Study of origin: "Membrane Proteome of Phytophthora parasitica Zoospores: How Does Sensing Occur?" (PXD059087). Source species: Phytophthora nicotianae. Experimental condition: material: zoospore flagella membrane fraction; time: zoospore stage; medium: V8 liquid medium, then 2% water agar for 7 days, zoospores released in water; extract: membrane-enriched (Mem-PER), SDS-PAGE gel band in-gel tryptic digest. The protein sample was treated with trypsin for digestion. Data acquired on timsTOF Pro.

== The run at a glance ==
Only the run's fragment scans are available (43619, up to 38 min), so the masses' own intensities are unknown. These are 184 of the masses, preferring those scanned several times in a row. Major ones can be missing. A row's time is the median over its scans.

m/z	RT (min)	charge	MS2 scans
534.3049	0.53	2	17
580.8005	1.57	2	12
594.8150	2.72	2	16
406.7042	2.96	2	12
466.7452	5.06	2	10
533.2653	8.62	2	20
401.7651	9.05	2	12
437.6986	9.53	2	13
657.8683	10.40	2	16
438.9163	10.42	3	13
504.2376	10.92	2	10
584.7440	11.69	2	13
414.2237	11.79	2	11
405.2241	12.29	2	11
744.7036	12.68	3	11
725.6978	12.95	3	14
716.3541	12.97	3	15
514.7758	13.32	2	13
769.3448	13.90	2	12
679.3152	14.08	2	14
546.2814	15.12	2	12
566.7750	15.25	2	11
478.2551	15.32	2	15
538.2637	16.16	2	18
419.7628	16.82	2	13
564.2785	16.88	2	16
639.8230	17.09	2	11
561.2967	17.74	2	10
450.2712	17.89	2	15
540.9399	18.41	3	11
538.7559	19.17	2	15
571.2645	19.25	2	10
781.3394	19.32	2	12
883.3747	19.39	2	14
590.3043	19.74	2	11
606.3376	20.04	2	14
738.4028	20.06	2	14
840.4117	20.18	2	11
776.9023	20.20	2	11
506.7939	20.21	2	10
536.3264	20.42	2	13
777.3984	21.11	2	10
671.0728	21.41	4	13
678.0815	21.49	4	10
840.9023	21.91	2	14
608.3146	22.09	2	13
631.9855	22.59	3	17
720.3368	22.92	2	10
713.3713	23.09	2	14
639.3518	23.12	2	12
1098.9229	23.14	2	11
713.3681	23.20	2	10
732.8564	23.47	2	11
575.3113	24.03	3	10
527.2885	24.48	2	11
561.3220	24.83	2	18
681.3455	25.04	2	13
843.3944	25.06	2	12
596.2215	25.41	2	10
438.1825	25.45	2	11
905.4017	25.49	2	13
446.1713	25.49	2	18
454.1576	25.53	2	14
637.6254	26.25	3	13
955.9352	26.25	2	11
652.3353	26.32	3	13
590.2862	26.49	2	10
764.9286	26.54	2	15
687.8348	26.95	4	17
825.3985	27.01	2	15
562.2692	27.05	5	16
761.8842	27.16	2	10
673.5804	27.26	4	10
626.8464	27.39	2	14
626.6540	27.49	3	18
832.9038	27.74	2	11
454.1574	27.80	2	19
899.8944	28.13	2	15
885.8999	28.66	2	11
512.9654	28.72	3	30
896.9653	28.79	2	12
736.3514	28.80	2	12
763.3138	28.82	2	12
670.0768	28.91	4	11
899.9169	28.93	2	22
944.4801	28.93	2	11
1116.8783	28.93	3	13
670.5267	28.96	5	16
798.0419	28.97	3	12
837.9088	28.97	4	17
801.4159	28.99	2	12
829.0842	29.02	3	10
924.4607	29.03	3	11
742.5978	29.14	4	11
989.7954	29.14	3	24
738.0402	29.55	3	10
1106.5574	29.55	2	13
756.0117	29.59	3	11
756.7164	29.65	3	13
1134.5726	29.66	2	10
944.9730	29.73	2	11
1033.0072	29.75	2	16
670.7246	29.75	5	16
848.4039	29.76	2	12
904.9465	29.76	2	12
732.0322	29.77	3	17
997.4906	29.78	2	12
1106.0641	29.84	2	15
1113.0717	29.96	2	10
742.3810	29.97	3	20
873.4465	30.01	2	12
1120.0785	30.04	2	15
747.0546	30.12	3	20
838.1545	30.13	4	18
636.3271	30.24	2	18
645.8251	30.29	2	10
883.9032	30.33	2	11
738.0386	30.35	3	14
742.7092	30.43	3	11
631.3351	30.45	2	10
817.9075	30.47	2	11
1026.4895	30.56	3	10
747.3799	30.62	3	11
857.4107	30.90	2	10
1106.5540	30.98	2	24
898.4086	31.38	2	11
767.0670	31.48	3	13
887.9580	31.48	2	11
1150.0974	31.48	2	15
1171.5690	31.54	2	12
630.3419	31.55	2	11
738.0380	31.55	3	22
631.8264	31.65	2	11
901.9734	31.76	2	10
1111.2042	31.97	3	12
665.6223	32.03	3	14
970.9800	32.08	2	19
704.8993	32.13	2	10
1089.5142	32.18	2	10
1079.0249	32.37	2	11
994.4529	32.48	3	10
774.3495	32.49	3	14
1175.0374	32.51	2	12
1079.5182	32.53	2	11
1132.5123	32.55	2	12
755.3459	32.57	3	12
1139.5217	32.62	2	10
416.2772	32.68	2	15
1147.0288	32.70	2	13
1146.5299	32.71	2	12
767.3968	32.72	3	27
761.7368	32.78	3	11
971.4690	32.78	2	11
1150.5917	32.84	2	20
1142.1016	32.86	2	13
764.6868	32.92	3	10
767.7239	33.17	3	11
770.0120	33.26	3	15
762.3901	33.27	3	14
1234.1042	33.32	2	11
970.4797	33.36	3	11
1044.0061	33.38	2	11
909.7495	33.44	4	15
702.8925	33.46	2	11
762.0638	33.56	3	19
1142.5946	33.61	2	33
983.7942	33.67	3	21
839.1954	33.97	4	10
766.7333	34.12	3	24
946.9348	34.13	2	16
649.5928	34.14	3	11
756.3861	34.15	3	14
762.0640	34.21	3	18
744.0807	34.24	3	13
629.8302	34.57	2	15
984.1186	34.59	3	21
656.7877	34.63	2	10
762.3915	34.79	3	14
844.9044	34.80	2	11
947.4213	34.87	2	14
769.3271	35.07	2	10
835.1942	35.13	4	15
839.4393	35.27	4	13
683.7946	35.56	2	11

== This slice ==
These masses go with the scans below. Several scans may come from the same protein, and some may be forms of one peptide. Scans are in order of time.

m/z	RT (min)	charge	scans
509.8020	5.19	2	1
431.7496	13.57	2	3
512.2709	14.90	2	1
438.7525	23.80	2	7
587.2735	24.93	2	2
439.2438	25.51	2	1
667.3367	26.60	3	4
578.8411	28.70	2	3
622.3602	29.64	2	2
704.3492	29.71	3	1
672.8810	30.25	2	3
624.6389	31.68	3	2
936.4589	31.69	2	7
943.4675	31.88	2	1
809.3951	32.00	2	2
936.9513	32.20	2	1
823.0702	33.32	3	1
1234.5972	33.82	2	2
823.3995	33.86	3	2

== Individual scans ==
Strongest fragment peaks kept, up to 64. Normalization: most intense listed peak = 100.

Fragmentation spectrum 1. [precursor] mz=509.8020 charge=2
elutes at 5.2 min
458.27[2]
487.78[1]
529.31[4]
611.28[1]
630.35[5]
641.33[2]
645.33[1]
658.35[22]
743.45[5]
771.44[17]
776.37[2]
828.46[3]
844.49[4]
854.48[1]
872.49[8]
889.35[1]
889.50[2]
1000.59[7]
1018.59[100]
Rank 1: RSTIAELTK
ID confidence: near certain, 99%
Next best: none
From: ATP synthase subunit alpha (atp1, A0A222AK68)
Peak identities: 458.27 (b4+); 529.31 (b5+); 658.35 (b6+); 771.44 (b7+); 872.49 (b8+); 641.33 (b6-NH3+); 854.48 (b8-H2O+); 630.35 (a6+); 743.45 (a7+); 844.49 (a8+); 1018.59 (p+)

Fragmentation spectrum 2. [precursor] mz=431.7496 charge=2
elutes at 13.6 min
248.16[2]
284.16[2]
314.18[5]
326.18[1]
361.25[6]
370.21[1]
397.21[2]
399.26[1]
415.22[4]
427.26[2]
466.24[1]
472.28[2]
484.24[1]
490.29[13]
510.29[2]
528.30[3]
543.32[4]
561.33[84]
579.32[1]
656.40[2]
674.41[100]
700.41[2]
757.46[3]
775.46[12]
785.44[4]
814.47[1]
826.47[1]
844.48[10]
Rank 1: STIAELTK
ID confidence: near certain, 99%
Next best: none
From: ATP synthase subunit alpha (atp1, A0A222AK68)
Peak identities: 248.16 (y2+); 361.25 (y3+); 490.29 (y4+); 561.33 (y5+); 674.41 (y6+); 775.46 (y7+); 472.28 (y4-H2O+); 543.32 (y5-H2O+); 656.40 (y6-H2O+); 757.46 (y7-H2O+); 284.16 (b3-H2O+); 484.24 (b5-H2O+); 415.22 (internal TIAE); 427.26 (internal IAEL)

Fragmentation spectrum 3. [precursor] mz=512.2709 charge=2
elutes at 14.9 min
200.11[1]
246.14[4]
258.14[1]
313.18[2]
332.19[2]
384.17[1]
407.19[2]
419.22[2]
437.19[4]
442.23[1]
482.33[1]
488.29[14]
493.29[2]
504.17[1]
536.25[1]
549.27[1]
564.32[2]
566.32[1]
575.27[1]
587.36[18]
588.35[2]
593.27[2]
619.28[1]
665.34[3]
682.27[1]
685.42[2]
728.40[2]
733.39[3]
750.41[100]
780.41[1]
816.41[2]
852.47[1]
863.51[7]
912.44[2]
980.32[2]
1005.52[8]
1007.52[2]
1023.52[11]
Rank 1: C(cam)IYVGVGQK
ID confidence: near certain, 99%
Next best: none
From: ATP synthase subunit alpha (atp1, A0A222AK68)
Peak identities: 332.19 (y3+); 488.29 (y5+); 587.36 (y6+); 750.41 (y7+); 863.51 (y8+); 437.19 (b3+); 536.25 (b4+); 593.27 (b5+); 258.14 (y2-NH3+); 733.39 (y7-NH3+); 575.27 (b5-H2O+)

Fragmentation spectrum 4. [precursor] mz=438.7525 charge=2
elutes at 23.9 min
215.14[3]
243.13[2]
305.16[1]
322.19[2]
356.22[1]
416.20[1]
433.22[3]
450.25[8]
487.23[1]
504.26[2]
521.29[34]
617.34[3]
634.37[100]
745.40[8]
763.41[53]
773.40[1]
Rank 1: LELAQFR
ID confidence: near certain, 99%
Next best: none
From: ATP synthase subunit alpha (atp1, A0A222AK68)
Peak identities: 322.19 (y2+); 450.25 (y3+); 521.29 (y4+); 634.37 (y5+); 763.41 (y6+); 243.13 (b2+); 356.22 (b3+); 305.16 (y2-NH3+); 433.22 (y3-NH3+); 504.26 (y4-NH3+); 617.34 (y5-NH3+); 745.40 (y6-H2O+); 215.14 (a2+)

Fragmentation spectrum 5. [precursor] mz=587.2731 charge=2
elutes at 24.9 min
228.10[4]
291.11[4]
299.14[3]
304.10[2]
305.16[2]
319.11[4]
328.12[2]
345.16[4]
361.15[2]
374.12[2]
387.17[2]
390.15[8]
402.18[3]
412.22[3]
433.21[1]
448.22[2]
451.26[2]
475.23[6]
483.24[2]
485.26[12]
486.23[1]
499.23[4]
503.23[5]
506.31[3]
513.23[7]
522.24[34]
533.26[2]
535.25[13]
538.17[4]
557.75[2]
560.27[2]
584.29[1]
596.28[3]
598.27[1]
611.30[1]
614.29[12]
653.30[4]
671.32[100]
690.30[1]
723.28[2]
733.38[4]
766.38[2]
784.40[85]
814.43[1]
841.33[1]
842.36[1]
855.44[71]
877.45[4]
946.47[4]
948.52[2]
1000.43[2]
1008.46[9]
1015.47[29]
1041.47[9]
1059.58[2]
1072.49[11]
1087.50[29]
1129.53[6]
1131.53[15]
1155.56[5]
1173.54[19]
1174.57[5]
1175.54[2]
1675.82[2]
Rank 1: TGC(cam)ALGEYFR
ID confidence: near certain, 99%
Next best: none
From: ATP synthase subunit alpha (atp1, A0A222AK68)
Peak identities: 485.26 (y3+); 614.29 (y4+); 671.32 (y5+); 784.40 (y6+); 855.44 (y7+); 1015.47 (y8+); 1072.49 (y9+); 319.11 (b3+); 390.15 (b4+); 503.23 (b5+); 305.16 (y2-NH3+); 596.28 (y4-H2O+); 653.30 (y5-H2O+); 766.38 (y6-H2O+); 499.23 (y8-H2O++); 291.11 (a3+); 1173.54 (p+)

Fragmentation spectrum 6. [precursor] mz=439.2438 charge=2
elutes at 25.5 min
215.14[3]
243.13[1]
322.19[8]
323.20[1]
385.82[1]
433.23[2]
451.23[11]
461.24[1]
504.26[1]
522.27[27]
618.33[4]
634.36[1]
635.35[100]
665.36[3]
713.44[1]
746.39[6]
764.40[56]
Relative to scan 4, the neutral mass is about 0.98 Da heavier. Shared peaks include that scan's b2+ and y2+. Shifted by that mass: scan 4's y3+ to 451.23, y4+ to 522.27, y5+ to 635.35, y6+ to 764.40.
Rank 1: LELAQ(deam)FR
ID confidence: near certain, 99%
Next best: none
From: ATP synthase subunit alpha (atp1, A0A222AK68)
Peak identities: 322.19 (y2+); 451.23 (y3+); 522.27 (y4+); 635.35 (y5+); 764.40 (y6+); 243.13 (b2+); 618.33 (y5-NH3+); 746.39 (y6-H2O+); 461.24 (internal LAQ(deam)F)

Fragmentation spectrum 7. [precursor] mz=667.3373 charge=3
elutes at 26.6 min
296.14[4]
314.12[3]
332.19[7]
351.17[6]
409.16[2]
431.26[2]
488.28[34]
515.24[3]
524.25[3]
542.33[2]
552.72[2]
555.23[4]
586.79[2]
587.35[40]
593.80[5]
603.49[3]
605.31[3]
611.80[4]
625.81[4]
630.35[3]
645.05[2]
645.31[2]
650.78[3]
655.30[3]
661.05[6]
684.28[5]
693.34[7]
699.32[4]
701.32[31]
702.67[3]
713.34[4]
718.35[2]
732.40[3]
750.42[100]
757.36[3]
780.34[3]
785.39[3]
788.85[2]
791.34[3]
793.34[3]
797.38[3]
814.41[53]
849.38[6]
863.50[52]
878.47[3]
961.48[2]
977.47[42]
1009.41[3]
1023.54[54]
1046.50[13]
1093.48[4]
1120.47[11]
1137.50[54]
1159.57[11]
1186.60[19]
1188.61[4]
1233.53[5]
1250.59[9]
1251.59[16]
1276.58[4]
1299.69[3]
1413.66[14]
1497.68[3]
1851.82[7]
Against scan 3, this peptide measures about 976.46 Da heavier. Shared peaks include that scan's y3+, y5+, y6+, y7+ and y8+. Moved by the same mass: scan 3's b3+ to 1413.66 (b11+ here).
Rank 1: KDTNNQLYC(cam)IYVGVGQK
ID confidence: near certain, 99%
Next best: none
From: ATP synthase subunit alpha (atp1, A0A222AK68)
Peak identities: 332.19 (y3+); 431.26 (y4+); 488.28 (y5+); 587.35 (y6+); 750.42 (y7+); 863.50 (y8+); 1023.54 (y9+); 1186.60 (y10+); 593.80 (y10++); 1299.69 (y11+); 701.32 (b6+); 351.17 (b6++); 814.41 (b7+); 977.47 (b8+); 1137.50 (b9+); 1250.59 (b10+); 1413.66 (b11+); 785.39 (b13++); 797.38 (b7-NH3+); 1120.47 (b9-NH3+)

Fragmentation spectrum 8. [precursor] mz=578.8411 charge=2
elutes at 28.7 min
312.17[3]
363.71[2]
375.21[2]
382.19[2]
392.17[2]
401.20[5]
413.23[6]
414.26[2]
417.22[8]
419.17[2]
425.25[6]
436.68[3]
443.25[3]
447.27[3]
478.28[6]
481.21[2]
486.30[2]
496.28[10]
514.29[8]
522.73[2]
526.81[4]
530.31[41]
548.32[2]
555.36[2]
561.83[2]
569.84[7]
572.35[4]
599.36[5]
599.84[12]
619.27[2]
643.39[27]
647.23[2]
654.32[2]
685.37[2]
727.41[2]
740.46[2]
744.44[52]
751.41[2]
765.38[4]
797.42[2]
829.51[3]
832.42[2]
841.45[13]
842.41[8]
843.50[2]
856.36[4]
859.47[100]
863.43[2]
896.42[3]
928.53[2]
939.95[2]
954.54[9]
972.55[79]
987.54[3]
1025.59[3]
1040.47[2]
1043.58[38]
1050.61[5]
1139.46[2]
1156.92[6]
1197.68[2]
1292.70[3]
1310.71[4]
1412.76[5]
Rank 1: IAIDTIINQR
ID confidence: near certain, 99%
Next best: none
From: ATP synthase subunit alpha (atp1, A0A222AK68)
Peak identities: 417.22 (y3+); 530.31 (y4+); 643.39 (y5+); 744.44 (y6+); 859.47 (y7+); 972.55 (y8+); 1043.58 (y9+); 514.29 (b5+); 740.46 (b7+); 727.41 (y6-NH3+); 363.71 (y6-H2O++); 841.45 (y7-H2O+); 954.54 (y8-H2O+); 1025.59 (y9-H2O+); 496.28 (b5-H2O+); 486.30 (a5+); 569.84 (p-H2O++)

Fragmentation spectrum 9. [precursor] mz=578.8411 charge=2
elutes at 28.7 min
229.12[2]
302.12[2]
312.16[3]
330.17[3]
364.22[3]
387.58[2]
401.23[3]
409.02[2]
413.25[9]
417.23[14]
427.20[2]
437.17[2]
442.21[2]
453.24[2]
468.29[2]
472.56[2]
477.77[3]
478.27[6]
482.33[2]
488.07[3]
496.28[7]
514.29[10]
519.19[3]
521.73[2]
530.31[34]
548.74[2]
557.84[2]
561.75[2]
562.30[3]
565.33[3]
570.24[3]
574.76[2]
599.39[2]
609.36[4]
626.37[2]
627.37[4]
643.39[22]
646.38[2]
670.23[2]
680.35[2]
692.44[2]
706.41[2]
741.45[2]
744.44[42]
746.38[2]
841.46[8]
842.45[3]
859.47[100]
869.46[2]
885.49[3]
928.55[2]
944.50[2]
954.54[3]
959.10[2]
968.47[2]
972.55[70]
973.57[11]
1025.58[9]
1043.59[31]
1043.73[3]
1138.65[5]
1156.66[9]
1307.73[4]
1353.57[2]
Same precursor as scan 8 and at about the same time. Shared peaks include scan 8's b5+, y3+, y4+, y5+, y6+, y7+, y8+ and y9+.
Rank 1: IAIDTIINQR
ID confidence: near certain, 99%
Next best: none
From: ATP synthase subunit alpha (atp1, A0A222AK68)
Peak identities: 417.23 (y3+); 530.31 (y4+); 643.39 (y5+); 744.44 (y6+); 859.47 (y7+); 972.55 (y8+); 1043.59 (y9+); 413.25 (b4+); 514.29 (b5+); 627.37 (b6+); 626.37 (y5-NH3+); 841.46 (y7-H2O+); 842.45 (y7-NH3+); 954.54 (y8-H2O+); 477.77 (y8-H2O++); 478.27 (y8-NH3++); 1025.58 (y9-H2O+); 496.28 (b5-H2O+); 609.36 (b6-H2O+); 229.12 (internal ID)

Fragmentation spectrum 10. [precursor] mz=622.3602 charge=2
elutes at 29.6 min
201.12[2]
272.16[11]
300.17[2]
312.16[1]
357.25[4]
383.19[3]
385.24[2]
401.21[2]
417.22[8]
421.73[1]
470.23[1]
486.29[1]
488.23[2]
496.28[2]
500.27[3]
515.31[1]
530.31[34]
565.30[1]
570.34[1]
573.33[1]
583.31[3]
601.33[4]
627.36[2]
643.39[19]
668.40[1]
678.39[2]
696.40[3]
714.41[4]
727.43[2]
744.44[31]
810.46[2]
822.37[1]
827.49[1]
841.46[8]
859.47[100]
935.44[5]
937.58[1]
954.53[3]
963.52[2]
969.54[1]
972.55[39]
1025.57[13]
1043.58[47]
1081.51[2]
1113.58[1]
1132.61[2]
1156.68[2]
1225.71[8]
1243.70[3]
Against scan 8, the neutral mass is about 87.04 Da heavier. The peaks in common include that scan's y3+, y4+, y5+, y6+, y7+, y8+ and y9+. Moved by the same mass: scan 8's b5+ to 601.33 (b6+ here), b7+ to 827.49 (b8+ here).
Rank 1: SIAIDTIINQR
ID confidence: near certain, 99%
Next best: none
From: ATP synthase subunit alpha (atp1, A0A222AK68)
Peak identities: 417.22 (y3+); 530.31 (y4+); 643.39 (y5+); 744.44 (y6+); 859.47 (y7+); 972.55 (y8+); 1043.58 (y9+); 1156.68 (y10+); 201.12 (b2+); 272.16 (b3+); 385.24 (b4+); 500.27 (b5+); 601.33 (b6+); 714.41 (b7+); 827.49 (b8+); 841.46 (y7-H2O+); 421.73 (y7-NH3++); 954.53 (y8-H2O+); 1025.57 (y9-H2O+); 583.31 (b6-H2O+); 696.40 (b7-H2O+); 357.25 (a4+); 573.33 (a6+); 1243.70 (p+)

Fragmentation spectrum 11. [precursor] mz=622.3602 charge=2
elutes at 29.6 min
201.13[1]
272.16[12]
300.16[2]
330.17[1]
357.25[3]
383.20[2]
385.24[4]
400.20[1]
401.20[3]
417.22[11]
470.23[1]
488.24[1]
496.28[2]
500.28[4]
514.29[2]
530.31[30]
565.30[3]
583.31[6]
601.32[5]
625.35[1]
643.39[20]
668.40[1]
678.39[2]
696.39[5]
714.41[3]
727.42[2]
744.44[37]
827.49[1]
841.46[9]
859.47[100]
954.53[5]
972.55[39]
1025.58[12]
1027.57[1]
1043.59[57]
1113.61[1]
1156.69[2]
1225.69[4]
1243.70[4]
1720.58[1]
The same precursor as scan 10 and at about the same time. Shared peaks include that scan's y3+, y4+, y5+, y6+, y7+, y8+, y9+ and y10+.
Rank 1: SIAIDTIINQR
ID confidence: near certain, 99%
Next best: none
From: ATP synthase subunit alpha (atp1, A0A222AK68)
Peak identities: 417.22 (y3+); 530.31 (y4+); 643.39 (y5+); 744.44 (y6+); 859.47 (y7+); 972.55 (y8+); 1043.59 (y9+); 1156.69 (y10+); 201.13 (b2+); 272.16 (b3+); 385.24 (b4+); 500.28 (b5+); 601.32 (b6+); 714.41 (b7+); 827.49 (b8+); 400.20 (y3-NH3+); 727.42 (y6-NH3+); 841.46 (y7-H2O+); 954.53 (y8-H2O+); 1025.58 (y9-H2O+); 583.31 (b6-H2O+); 696.39 (b7-H2O+); 357.25 (a4+); 1243.70 (p+); 300.16 (internal AID); 330.17 (internal IDT); 401.20 (internal AIDT)

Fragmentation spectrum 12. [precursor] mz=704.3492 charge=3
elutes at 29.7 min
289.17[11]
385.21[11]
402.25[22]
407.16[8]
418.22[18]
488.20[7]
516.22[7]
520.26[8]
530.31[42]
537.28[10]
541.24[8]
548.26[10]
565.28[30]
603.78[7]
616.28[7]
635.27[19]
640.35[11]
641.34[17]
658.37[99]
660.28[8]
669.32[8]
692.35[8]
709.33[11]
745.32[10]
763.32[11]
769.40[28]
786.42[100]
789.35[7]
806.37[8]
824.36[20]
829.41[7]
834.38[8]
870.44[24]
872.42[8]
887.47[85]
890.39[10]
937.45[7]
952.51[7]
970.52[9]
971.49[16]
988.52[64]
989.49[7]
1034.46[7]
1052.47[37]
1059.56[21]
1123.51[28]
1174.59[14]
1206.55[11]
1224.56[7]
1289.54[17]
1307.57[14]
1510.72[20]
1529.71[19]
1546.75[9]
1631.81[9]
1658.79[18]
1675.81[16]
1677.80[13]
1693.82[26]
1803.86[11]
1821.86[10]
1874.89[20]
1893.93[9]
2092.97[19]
Rank 1: AFAQFGSDLDATTQQQLNR
ID confidence: near certain, 99%
Next best: none
From: ATP synthase subunit alpha (atp1, A0A222AK68)
Peak identities: 289.17 (y2+); 402.25 (y3+); 530.31 (y4+); 658.37 (y5+); 786.42 (y6+); 887.47 (y7+); 988.52 (y8+); 1059.56 (y9+); 1174.59 (y10+); 1546.75 (y14+); 1693.82 (y15+); 1821.86 (y16+); 565.28 (b5+); 709.33 (b7+); 824.36 (b8+); 937.45 (b9+); 1052.47 (b10+); 1123.51 (b11+); 1224.56 (b12+); 641.34 (y5-NH3+); 769.40 (y6-NH3+); 870.44 (y7-NH3+); 970.52 (y8-H2O+); 971.49 (y8-NH3+); 1529.71 (y14-NH3+); 1675.81 (y15-H2O+); 1803.86 (y16-H2O+); 1874.89 (y17-H2O+); 548.26 (b5-NH3+); 1034.46 (b10-H2O+); 1206.55 (b12-H2O+); 537.28 (a5+); 407.16 (internal FGSD)

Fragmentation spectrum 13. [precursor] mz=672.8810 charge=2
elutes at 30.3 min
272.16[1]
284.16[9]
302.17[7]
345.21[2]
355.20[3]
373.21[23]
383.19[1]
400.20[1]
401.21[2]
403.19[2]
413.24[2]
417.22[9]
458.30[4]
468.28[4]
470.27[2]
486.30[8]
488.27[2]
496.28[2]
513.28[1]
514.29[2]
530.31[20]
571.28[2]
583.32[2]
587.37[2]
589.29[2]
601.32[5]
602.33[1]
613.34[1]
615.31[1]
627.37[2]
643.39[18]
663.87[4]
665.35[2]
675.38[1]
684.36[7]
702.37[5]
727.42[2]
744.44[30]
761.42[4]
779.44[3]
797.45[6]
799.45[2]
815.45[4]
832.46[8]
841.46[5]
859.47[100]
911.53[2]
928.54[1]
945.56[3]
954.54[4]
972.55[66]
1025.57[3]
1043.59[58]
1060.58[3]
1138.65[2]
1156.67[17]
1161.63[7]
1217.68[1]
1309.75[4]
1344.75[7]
Compared with scan 10, the neutral mass is about 101.04 Da heavier. Shared peaks include scan 10's y3+, y4+, y5+, y6+, y7+, y8+, y9+ and y10+. Moved by the same mass: that scan's b2+ to 302.17 (b3+ here), b3+ to 373.21 (b4+ here), b4+ to 486.30 (b5+ here), b5+ to 601.32 (b6+ here), b6+ to 702.37 (b7+ here).
Rank 1: TSIAIDTIINQR
ID confidence: near certain, 99%
Next best: none
From: ATP synthase subunit alpha (atp1, A0A222AK68)
Peak identities: 417.22 (y3+); 530.31 (y4+); 643.39 (y5+); 744.44 (y6+); 859.47 (y7+); 972.55 (y8+); 1043.59 (y9+); 1156.67 (y10+); 302.17 (b3+); 373.21 (b4+); 486.30 (b5+); 601.32 (b6+); 702.37 (b7+); 928.54 (b9+); 400.20 (y3-NH3+); 513.28 (y4-NH3+); 727.42 (y6-NH3+); 841.46 (y7-H2O+); 954.54 (y8-H2O+); 1138.65 (y10-H2O+); 284.16 (b3-H2O+); 355.20 (b4-H2O+); 468.28 (b5-H2O+); 583.32 (b6-H2O+); 684.36 (b7-H2O+); 797.45 (b8-H2O+); 345.21 (a4+); 458.30 (a5+); 663.87 (p-H2O++); 1344.75 (p+); 272.16 (internal SIA); 401.21 (internal AIDT); 413.24 (internal IAID)

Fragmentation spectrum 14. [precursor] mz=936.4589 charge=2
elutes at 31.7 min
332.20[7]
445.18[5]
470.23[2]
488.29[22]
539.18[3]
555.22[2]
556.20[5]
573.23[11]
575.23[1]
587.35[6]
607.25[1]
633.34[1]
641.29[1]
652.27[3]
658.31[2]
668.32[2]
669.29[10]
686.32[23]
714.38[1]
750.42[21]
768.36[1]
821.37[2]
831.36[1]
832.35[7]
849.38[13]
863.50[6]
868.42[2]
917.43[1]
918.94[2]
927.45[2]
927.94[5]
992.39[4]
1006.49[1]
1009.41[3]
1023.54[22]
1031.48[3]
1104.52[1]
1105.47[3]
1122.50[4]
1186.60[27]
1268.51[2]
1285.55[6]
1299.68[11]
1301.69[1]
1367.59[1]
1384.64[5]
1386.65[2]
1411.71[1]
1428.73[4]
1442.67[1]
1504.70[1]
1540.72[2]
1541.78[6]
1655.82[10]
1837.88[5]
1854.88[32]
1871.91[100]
Relative to scan 7, this peptide measures about 128.09 Da lighter. Recurring here: that scan's y3+, y5+, y6+, y7+, y8+, y9+, y10+ and y11+. Moved by the same mass: that scan's b6+ to 573.23 (b5+ here), b7+ to 686.32 (b6+ here), b8+ to 849.38 (b7+ here), b9+ to 1009.41 (b8+ here), b10+ to 1122.50 (b9+ here).
Rank 1: DTNNQLYC(cam)IYVGVGQK
ID confidence: near certain, 99%
Next best: none
From: ATP synthase subunit alpha (atp1, A0A222AK68)
Peak identities: 332.20 (y3+); 488.29 (y5+); 587.35 (y6+); 750.42 (y7+); 863.50 (y8+); 1023.54 (y9+); 1186.60 (y10+); 1299.68 (y11+); 714.38 (y12++); 1541.78 (y13+); 1655.82 (y14+); 573.23 (b5+); 686.32 (b6+); 849.38 (b7+); 1009.41 (b8+); 1122.50 (b9+); 1285.55 (b10+); 1384.64 (b11+); 1540.72 (b13+); 555.22 (b5-H2O+); 556.20 (b5-NH3+); 669.29 (b6-NH3+); 831.36 (b7-H2O+); 832.35 (b7-NH3+); 992.39 (b8-NH3+); 1105.47 (b9-NH3+); 1367.59 (b11-NH3+); 927.45 (p-H2O++); 927.94 (p-NH3++); 1871.91 (p+)

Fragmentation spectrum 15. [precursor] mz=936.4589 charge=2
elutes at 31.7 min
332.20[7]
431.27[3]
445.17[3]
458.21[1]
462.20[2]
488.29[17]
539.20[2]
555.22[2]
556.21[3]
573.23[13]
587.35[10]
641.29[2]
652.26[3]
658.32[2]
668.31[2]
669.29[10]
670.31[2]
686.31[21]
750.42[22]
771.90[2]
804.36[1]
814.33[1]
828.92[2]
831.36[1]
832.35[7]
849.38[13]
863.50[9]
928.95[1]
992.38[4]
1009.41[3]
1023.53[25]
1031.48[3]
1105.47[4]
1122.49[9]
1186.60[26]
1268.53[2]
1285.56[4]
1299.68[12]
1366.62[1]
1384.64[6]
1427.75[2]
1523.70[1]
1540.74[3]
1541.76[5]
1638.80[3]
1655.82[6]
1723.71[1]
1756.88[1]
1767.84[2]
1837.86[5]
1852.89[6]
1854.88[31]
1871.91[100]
The same precursor as scan 14 and at about the same time. The peaks in common include scan 14's y5+, y6+, y7+, y8+, y9+, y10+, y11+ and y14+.
Rank 1: DTNNQLYC(cam)IYVGVGQK
ID confidence: near certain, 99%
Next best: none
From: ATP synthase subunit alpha (atp1, A0A222AK68)
Peak identities: 332.20 (y3+); 431.27 (y4+); 488.29 (y5+); 587.35 (y6+); 750.42 (y7+); 863.50 (y8+); 1023.53 (y9+); 1186.60 (y10+); 1299.68 (y11+); 1427.75 (y12+); 1655.82 (y14+); 1756.88 (y15+); 445.17 (b4+); 573.23 (b5+); 686.31 (b6+); 849.38 (b7+); 1009.41 (b8+); 1122.49 (b9+); 1285.56 (b10+); 1384.64 (b11+); 1540.74 (b13+); 1638.80 (y14-NH3+); 555.22 (b5-H2O+); 556.21 (b5-NH3+); 668.31 (b6-H2O+); 669.29 (b6-NH3+); 831.36 (b7-H2O+); 832.35 (b7-NH3+); 992.38 (b8-NH3+); 1105.47 (b9-NH3+); 1268.53 (b10-NH3+); 1366.62 (b11-H2O+); 1523.70 (b13-NH3+); 658.32 (a6+); 1871.91 (p+)

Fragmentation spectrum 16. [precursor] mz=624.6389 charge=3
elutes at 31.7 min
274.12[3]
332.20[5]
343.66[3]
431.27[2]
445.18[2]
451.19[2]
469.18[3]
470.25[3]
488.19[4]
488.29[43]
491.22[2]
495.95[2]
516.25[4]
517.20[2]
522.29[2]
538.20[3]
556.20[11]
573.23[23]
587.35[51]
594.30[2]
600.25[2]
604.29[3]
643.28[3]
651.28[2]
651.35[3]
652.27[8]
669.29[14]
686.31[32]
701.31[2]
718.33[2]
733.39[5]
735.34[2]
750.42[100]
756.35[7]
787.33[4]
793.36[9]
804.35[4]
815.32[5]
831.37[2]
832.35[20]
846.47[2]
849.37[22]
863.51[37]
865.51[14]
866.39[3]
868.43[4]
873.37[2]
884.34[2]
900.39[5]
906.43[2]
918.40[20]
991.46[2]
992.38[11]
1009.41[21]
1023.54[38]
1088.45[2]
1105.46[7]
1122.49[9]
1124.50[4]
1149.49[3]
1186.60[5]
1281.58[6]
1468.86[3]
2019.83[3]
The same neutral mass as scan 14, at another charge and at about the same time. Shared peaks include that scan's b9+, y3+, y5+, y6+, y7+, y8+, y9+ and y10+.
Rank 1: DTNNQLYC(cam)IYVGVGQK
ID confidence: near certain, 99%
Next best: none
From: ATP synthase subunit alpha (atp1, A0A222AK68)
Peak identities: 332.20 (y3+); 488.29 (y5+); 587.35 (y6+); 750.42 (y7+); 863.51 (y8+); 1023.54 (y9+); 1186.60 (y10+); 573.23 (b5+); 686.31 (b6+); 849.37 (b7+); 1009.41 (b8+); 1122.49 (b9+); 733.39 (y7-NH3+); 846.47 (y8-NH3+); 556.20 (b5-NH3+); 669.29 (b6-NH3+); 831.37 (b7-H2O+); 832.35 (b7-NH3+); 992.38 (b8-NH3+); 1105.46 (b9-NH3+); 274.12 (internal C(cam)I); 600.25 (internal YC(cam)IY)

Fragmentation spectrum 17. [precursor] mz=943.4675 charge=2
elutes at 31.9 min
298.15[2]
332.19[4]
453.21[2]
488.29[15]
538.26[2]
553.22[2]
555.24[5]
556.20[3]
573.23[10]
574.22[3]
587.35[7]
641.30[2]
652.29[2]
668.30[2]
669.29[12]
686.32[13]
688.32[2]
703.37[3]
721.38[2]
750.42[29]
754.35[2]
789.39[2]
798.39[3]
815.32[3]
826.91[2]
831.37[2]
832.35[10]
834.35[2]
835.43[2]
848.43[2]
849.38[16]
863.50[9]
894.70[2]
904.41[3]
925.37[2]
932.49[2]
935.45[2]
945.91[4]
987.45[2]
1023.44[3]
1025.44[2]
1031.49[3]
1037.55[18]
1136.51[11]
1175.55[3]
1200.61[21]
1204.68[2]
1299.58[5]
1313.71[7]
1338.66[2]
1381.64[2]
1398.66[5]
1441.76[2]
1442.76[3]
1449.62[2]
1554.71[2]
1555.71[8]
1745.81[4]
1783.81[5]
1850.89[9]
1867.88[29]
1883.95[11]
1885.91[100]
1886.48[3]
Relative to scan 14, the neutral mass is about 14.02 Da heavier. Shared peaks include that scan's b5+, b6+, b7+, y3+, y5+, y6+, y7+ and y8+. Moved by the same mass: that scan's b8+ to 1023.44, b9+ to 1136.51, b10+ to 1299.58, b11+ to 1398.66, b13+ to 1554.71.
Rank 1: DTNNQLYC(pam)IYVGVGQK
ID confidence: very likely, 90%
Next best: none
From: ATP synthase subunit alpha (atp1, A0A222AK68)
Peak identities: 332.19 (y3+); 488.29 (y5+); 587.35 (y6+); 750.42 (y7+); 863.50 (y8+); 1037.55 (y9+); 1200.61 (y10+); 1313.71 (y11+); 1441.76 (y12+); 721.38 (y12++); 835.43 (y14++); 573.23 (b5+); 686.32 (b6+); 849.38 (b7+); 1023.44 (b8+); 1136.51 (b9+); 1299.58 (b10+); 1398.66 (b11+); 1554.71 (b13+); 826.91 (y14-NH3++); 556.20 (b5-NH3+); 668.30 (b6-H2O+); 669.29 (b6-NH3+); 831.37 (b7-H2O+); 832.35 (b7-NH3+); 1381.64 (b11-NH3+); 1885.91 (p+); 1442.76 (y12+ 13C)

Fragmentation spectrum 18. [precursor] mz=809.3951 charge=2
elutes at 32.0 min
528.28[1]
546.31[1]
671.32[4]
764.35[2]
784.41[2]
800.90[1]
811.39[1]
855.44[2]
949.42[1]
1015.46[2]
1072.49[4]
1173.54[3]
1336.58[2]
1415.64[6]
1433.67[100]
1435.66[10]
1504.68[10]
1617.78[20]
Compared with scan 5, the neutral mass is about 444.24 Da heavier. Recurring here: scan 5's y5+, y6+, y7+, y8+ and y9+.
Rank 1: LAPYTGC(cam)ALGEYFR
ID confidence: near certain, 99%
Next best: none
From: ATP synthase subunit alpha (atp1, A0A222AK68)
Peak identities: 671.32 (y5+); 784.41 (y6+); 855.44 (y7+); 1015.46 (y8+); 1072.49 (y9+); 1173.54 (y10+); 1336.58 (y11+); 1433.67 (y12+); 1504.68 (y13+); 1415.64 (y12-H2O+); 528.28 (b5-H2O+); 1617.78 (p+)

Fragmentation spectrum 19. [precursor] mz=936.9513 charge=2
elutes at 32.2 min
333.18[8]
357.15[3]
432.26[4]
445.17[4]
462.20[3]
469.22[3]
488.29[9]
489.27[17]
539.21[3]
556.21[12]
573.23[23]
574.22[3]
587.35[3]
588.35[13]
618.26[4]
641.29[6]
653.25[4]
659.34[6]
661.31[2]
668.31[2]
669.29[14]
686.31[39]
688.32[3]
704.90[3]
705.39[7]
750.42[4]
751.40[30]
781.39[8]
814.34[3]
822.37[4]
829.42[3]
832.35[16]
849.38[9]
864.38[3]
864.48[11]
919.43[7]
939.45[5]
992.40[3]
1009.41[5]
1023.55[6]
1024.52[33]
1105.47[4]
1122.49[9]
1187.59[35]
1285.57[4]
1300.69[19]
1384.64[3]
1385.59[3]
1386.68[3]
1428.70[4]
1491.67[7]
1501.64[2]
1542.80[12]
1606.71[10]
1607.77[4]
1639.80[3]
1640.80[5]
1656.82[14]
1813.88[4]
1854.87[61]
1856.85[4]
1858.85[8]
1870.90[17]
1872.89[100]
Against scan 14, this peptide measures about 0.98 Da heavier. Shared peaks include that scan's b5+, b6+, b7+, b8+, b9+, b10+ and b11+. Moved by the same mass: scan 14's y3+ to 333.18, y5+ to 489.27, y6+ to 588.35, y7+ to 751.40, y8+ to 864.48.
Rank 1: DTNNQLYC(cam)IYVGVGQ(deam)K
ID confidence: very likely, 95%
Next best: none
From: ATP synthase subunit alpha (atp1, A0A222AK68)
Peak identities: 333.18 (y3+); 489.27 (y5+); 588.35 (y6+); 751.40 (y7+); 864.48 (y8+); 1024.52 (y9+); 1187.59 (y10+); 1300.69 (y11+); 1428.70 (y12+); 1542.80 (y13+); 1656.82 (y14+); 445.17 (b4+); 573.23 (b5+); 686.31 (b6+); 849.38 (b7+); 1009.41 (b8+); 1122.49 (b9+); 1285.57 (b10+); 1384.64 (b11+); 1639.80 (y14-NH3+); 556.21 (b5-NH3+); 668.31 (b6-H2O+); 669.29 (b6-NH3+); 832.35 (b7-NH3+); 992.40 (b8-NH3+); 1105.47 (b9-NH3+); 1872.89 (p+); 1640.80 (y14-NH3+ 13C)

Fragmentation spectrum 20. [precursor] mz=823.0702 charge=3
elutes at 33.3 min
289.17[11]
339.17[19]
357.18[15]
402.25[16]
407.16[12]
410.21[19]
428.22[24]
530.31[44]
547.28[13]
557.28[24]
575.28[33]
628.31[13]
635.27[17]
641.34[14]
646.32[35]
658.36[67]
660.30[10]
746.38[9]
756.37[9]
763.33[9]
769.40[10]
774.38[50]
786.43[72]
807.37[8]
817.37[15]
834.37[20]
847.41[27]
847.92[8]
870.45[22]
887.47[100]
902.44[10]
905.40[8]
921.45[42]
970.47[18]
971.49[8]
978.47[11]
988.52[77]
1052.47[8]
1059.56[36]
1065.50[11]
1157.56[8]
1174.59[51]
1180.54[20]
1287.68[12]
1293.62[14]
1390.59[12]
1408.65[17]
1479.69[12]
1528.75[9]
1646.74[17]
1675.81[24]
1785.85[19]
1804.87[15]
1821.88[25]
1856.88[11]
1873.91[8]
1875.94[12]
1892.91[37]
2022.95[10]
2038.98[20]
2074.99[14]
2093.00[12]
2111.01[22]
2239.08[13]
Relative to scan 12, this peptide measures about 356.16 Da heavier. Shared peaks include scan 12's y4+, y5+, y6+, y7+, y8+, y9+, y10+ and y16+. Shifted by that mass: that scan's b5+ to 921.45 (b8+ here), b7+ to 1065.50 (b10+ here), b8+ to 1180.54 (b11+ here), b9+ to 1293.62 (b12+ here), b10+ to 1408.65 (b13+ here).
Rank 1: EVQAFAQFGSDLDATTQQQLNR
ID confidence: near certain, 99%
Next best: none
From: ATP synthase subunit alpha (atp1, A0A222AK68)
Peak identities: 289.17 (y2+); 402.25 (y3+); 530.31 (y4+); 658.36 (y5+); 786.43 (y6+); 887.47 (y7+); 988.52 (y8+); 1059.56 (y9+); 1174.59 (y10+); 1287.68 (y11+); 847.41 (y15++); 1821.88 (y16+); 1892.91 (y17+); 2111.01 (y19+); 2239.08 (y20+); 357.18 (b3+); 428.22 (b4+); 575.28 (b5+); 646.32 (b6+); 774.38 (b7+); 921.45 (b8+); 978.47 (b9+); 1065.50 (b10+); 1180.54 (b11+); 1293.62 (b12+); 1408.65 (b13+); 1479.69 (b14+); 641.34 (y5-NH3+); 769.40 (y6-NH3+); 870.45 (y7-NH3+); 971.49 (y8-NH3+); 1157.56 (y10-NH3+); 1528.75 (y14-H2O+); 1675.81 (y15-H2O+); 1804.87 (y16-NH3+); 902.44 (y16-H2O++); 2022.95 (y18-NH3+); 2093.00 (y19-H2O+); 339.17 (b3-H2O+); 410.21 (b4-H2O+); 557.28 (b5-H2O+); 628.31 (b6-H2O+); 756.37 (b7-H2O+); 407.16 (internal FGSD)

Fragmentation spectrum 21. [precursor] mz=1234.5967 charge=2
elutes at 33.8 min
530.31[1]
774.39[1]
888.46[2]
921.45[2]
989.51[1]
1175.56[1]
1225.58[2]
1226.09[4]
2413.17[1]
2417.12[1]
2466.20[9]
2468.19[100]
Rank 1: EVQAFAQFGSDLDATTQQ(deam)QLNR
ID confidence: toss-up, 40%
Next best: EVQAFAQFGSDLDATTQ(deam)QQLNR, toss-up, 40%; anything else, long shot, 20%
From: ATP synthase subunit alpha (atp1, A0A222AK68)
Peak identities, assuming the first: 530.31 (y4+); 888.46 (y7+); 989.51 (y8+); 1175.56 (y10+); 774.39 (b7+); 921.45 (b8+); 1225.58 (p-H2O++); 1226.09 (p-NH3++); 2468.19 (p+)

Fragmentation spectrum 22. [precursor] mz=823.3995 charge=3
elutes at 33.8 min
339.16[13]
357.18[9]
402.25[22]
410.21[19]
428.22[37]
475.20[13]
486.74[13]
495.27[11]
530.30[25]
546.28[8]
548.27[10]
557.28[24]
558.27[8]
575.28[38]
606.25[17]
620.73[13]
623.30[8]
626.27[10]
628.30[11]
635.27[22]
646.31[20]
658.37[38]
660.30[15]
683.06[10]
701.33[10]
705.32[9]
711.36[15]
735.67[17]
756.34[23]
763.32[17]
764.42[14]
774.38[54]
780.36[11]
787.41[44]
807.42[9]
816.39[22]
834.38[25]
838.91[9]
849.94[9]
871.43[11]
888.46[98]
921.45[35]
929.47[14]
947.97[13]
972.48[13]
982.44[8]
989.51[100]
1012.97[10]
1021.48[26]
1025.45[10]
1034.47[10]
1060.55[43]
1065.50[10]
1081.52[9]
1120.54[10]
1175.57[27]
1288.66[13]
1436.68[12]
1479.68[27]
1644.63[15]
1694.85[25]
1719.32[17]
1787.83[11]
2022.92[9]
Against scan 20, this peptide measures about 0.99 Da heavier. Shared peaks include that scan's b5+, b7+, b8+, b10+, b14+, y3+, y4+ and y5+. Moved by the same mass: that scan's y6+ to 787.41, y7+ to 888.46, y8+ to 989.51, y9+ to 1060.55, y10+ to 1175.57.
Rank 1: EVQAFAQFGSDLDATTQ(deam)QQLNR
ID confidence: near certain, 98%
Next best: none
From: ATP synthase subunit alpha (atp1, A0A222AK68)
Peak identities: 402.25 (y3+); 530.30 (y4+); 658.37 (y5+); 787.41 (y6+); 888.46 (y7+); 989.51 (y8+); 1060.55 (y9+); 1175.57 (y10+); 1288.66 (y11+); 1120.54 (y20++); 357.18 (b3+); 428.22 (b4+); 575.28 (b5+); 774.38 (b7+); 921.45 (b8+); 1065.50 (b10+); 1479.68 (b14+); 871.43 (y7-NH3+); 972.48 (y8-NH3+); 486.74 (y8-NH3++); 838.91 (y15-H2O++); 339.16 (b3-H2O+); 410.21 (b4-H2O+); 557.28 (b5-H2O+); 558.27 (b5-NH3+)

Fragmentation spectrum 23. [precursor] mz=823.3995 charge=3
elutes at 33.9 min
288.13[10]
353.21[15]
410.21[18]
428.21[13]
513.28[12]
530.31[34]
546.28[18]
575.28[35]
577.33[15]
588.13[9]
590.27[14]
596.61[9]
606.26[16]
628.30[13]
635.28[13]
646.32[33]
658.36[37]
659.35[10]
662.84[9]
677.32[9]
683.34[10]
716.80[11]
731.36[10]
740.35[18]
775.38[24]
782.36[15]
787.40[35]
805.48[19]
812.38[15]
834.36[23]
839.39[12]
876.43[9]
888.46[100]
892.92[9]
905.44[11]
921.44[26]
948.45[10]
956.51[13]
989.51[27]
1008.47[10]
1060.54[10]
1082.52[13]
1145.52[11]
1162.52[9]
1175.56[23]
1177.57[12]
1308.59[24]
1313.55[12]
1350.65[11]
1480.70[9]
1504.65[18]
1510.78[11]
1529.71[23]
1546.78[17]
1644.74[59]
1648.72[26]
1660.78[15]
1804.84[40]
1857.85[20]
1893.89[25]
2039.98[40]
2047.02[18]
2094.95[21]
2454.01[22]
Same precursor as scan 22 and at about the same time. Recurring here: scan 22's b5+, b8+, y4+, y5+, y6+, y7+, y9+ and y10+.
Rank 1: EVQAFAQFGSDLDATTQ(deam)QQLNR
ID confidence: likely, 75%
Next best: EVQAFAQFGSDLDATTQQ(deam)QLNR, long shot, 20%
From: ATP synthase subunit alpha (atp1, A0A222AK68)
Peak identities, assuming the first: 530.31 (y4+); 658.36 (y5+); 787.40 (y6+); 888.46 (y7+); 1060.54 (y9+); 1175.56 (y10+); 1893.89 (y17+); 428.21 (b4+); 575.28 (b5+); 646.32 (b6+); 921.44 (b8+); 513.28 (y4-NH3+); 1529.71 (y14-H2O+); 839.39 (y15-NH3++); 1804.84 (y16-H2O+); 2094.95 (y19-NH3+); 628.30 (b6-H2O+); 1162.52 (b11-H2O+)

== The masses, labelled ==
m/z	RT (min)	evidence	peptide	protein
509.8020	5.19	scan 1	RSTIAELTK	atp1
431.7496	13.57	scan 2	STIAELTK	atp1
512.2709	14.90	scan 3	C(cam)IYVGVGQK	atp1
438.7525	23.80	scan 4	LELAQFR	atp1
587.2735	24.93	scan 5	TGC(cam)ALGEYFR	atp1
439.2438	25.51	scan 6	LELAQ(deam)FR	atp1
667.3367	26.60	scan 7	KDTNNQLYC(cam)IYVGVGQK	atp1
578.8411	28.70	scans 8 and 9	IAIDTIINQR	atp1
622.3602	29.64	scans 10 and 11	SIAIDTIINQR	atp1
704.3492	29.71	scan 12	AFAQFGSDLDATTQQQLNR	atp1
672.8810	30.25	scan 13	TSIAIDTIINQR	atp1
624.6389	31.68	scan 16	DTNNQLYC(cam)IYVGVGQK	atp1
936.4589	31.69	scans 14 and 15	DTNNQLYC(cam)IYVGVGQK	atp1
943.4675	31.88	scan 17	DTNNQLYC(pam)IYVGVGQK	atp1
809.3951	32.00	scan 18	LAPYTGC(cam)ALGEYFR	atp1
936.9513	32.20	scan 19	DTNNQLYC(cam)IYVGVGQ(deam)K	atp1
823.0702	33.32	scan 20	EVQAFAQFGSDLDATTQQQLNR	atp1
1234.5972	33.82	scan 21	EVQAFAQFGSDLDATTQQ(deam)QLNR (site uncertain)	atp1
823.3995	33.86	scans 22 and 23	EVQAFAQFGSDLDATTQ(deam)QQLNR	atp1

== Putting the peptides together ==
- Scans 1, 2, 3, 4, 5, 6, 7, 8, 9, 10, 11, 12, 13, 14, 15, 16, 17, 18, 19, 20, 21, 22 and 23: 13 peptides of ATP synthase subunit alpha (atp1, A0A222AK68). These scans cover residues 174-185, 191-216, 243-256 and 390-418 of its 509 residues.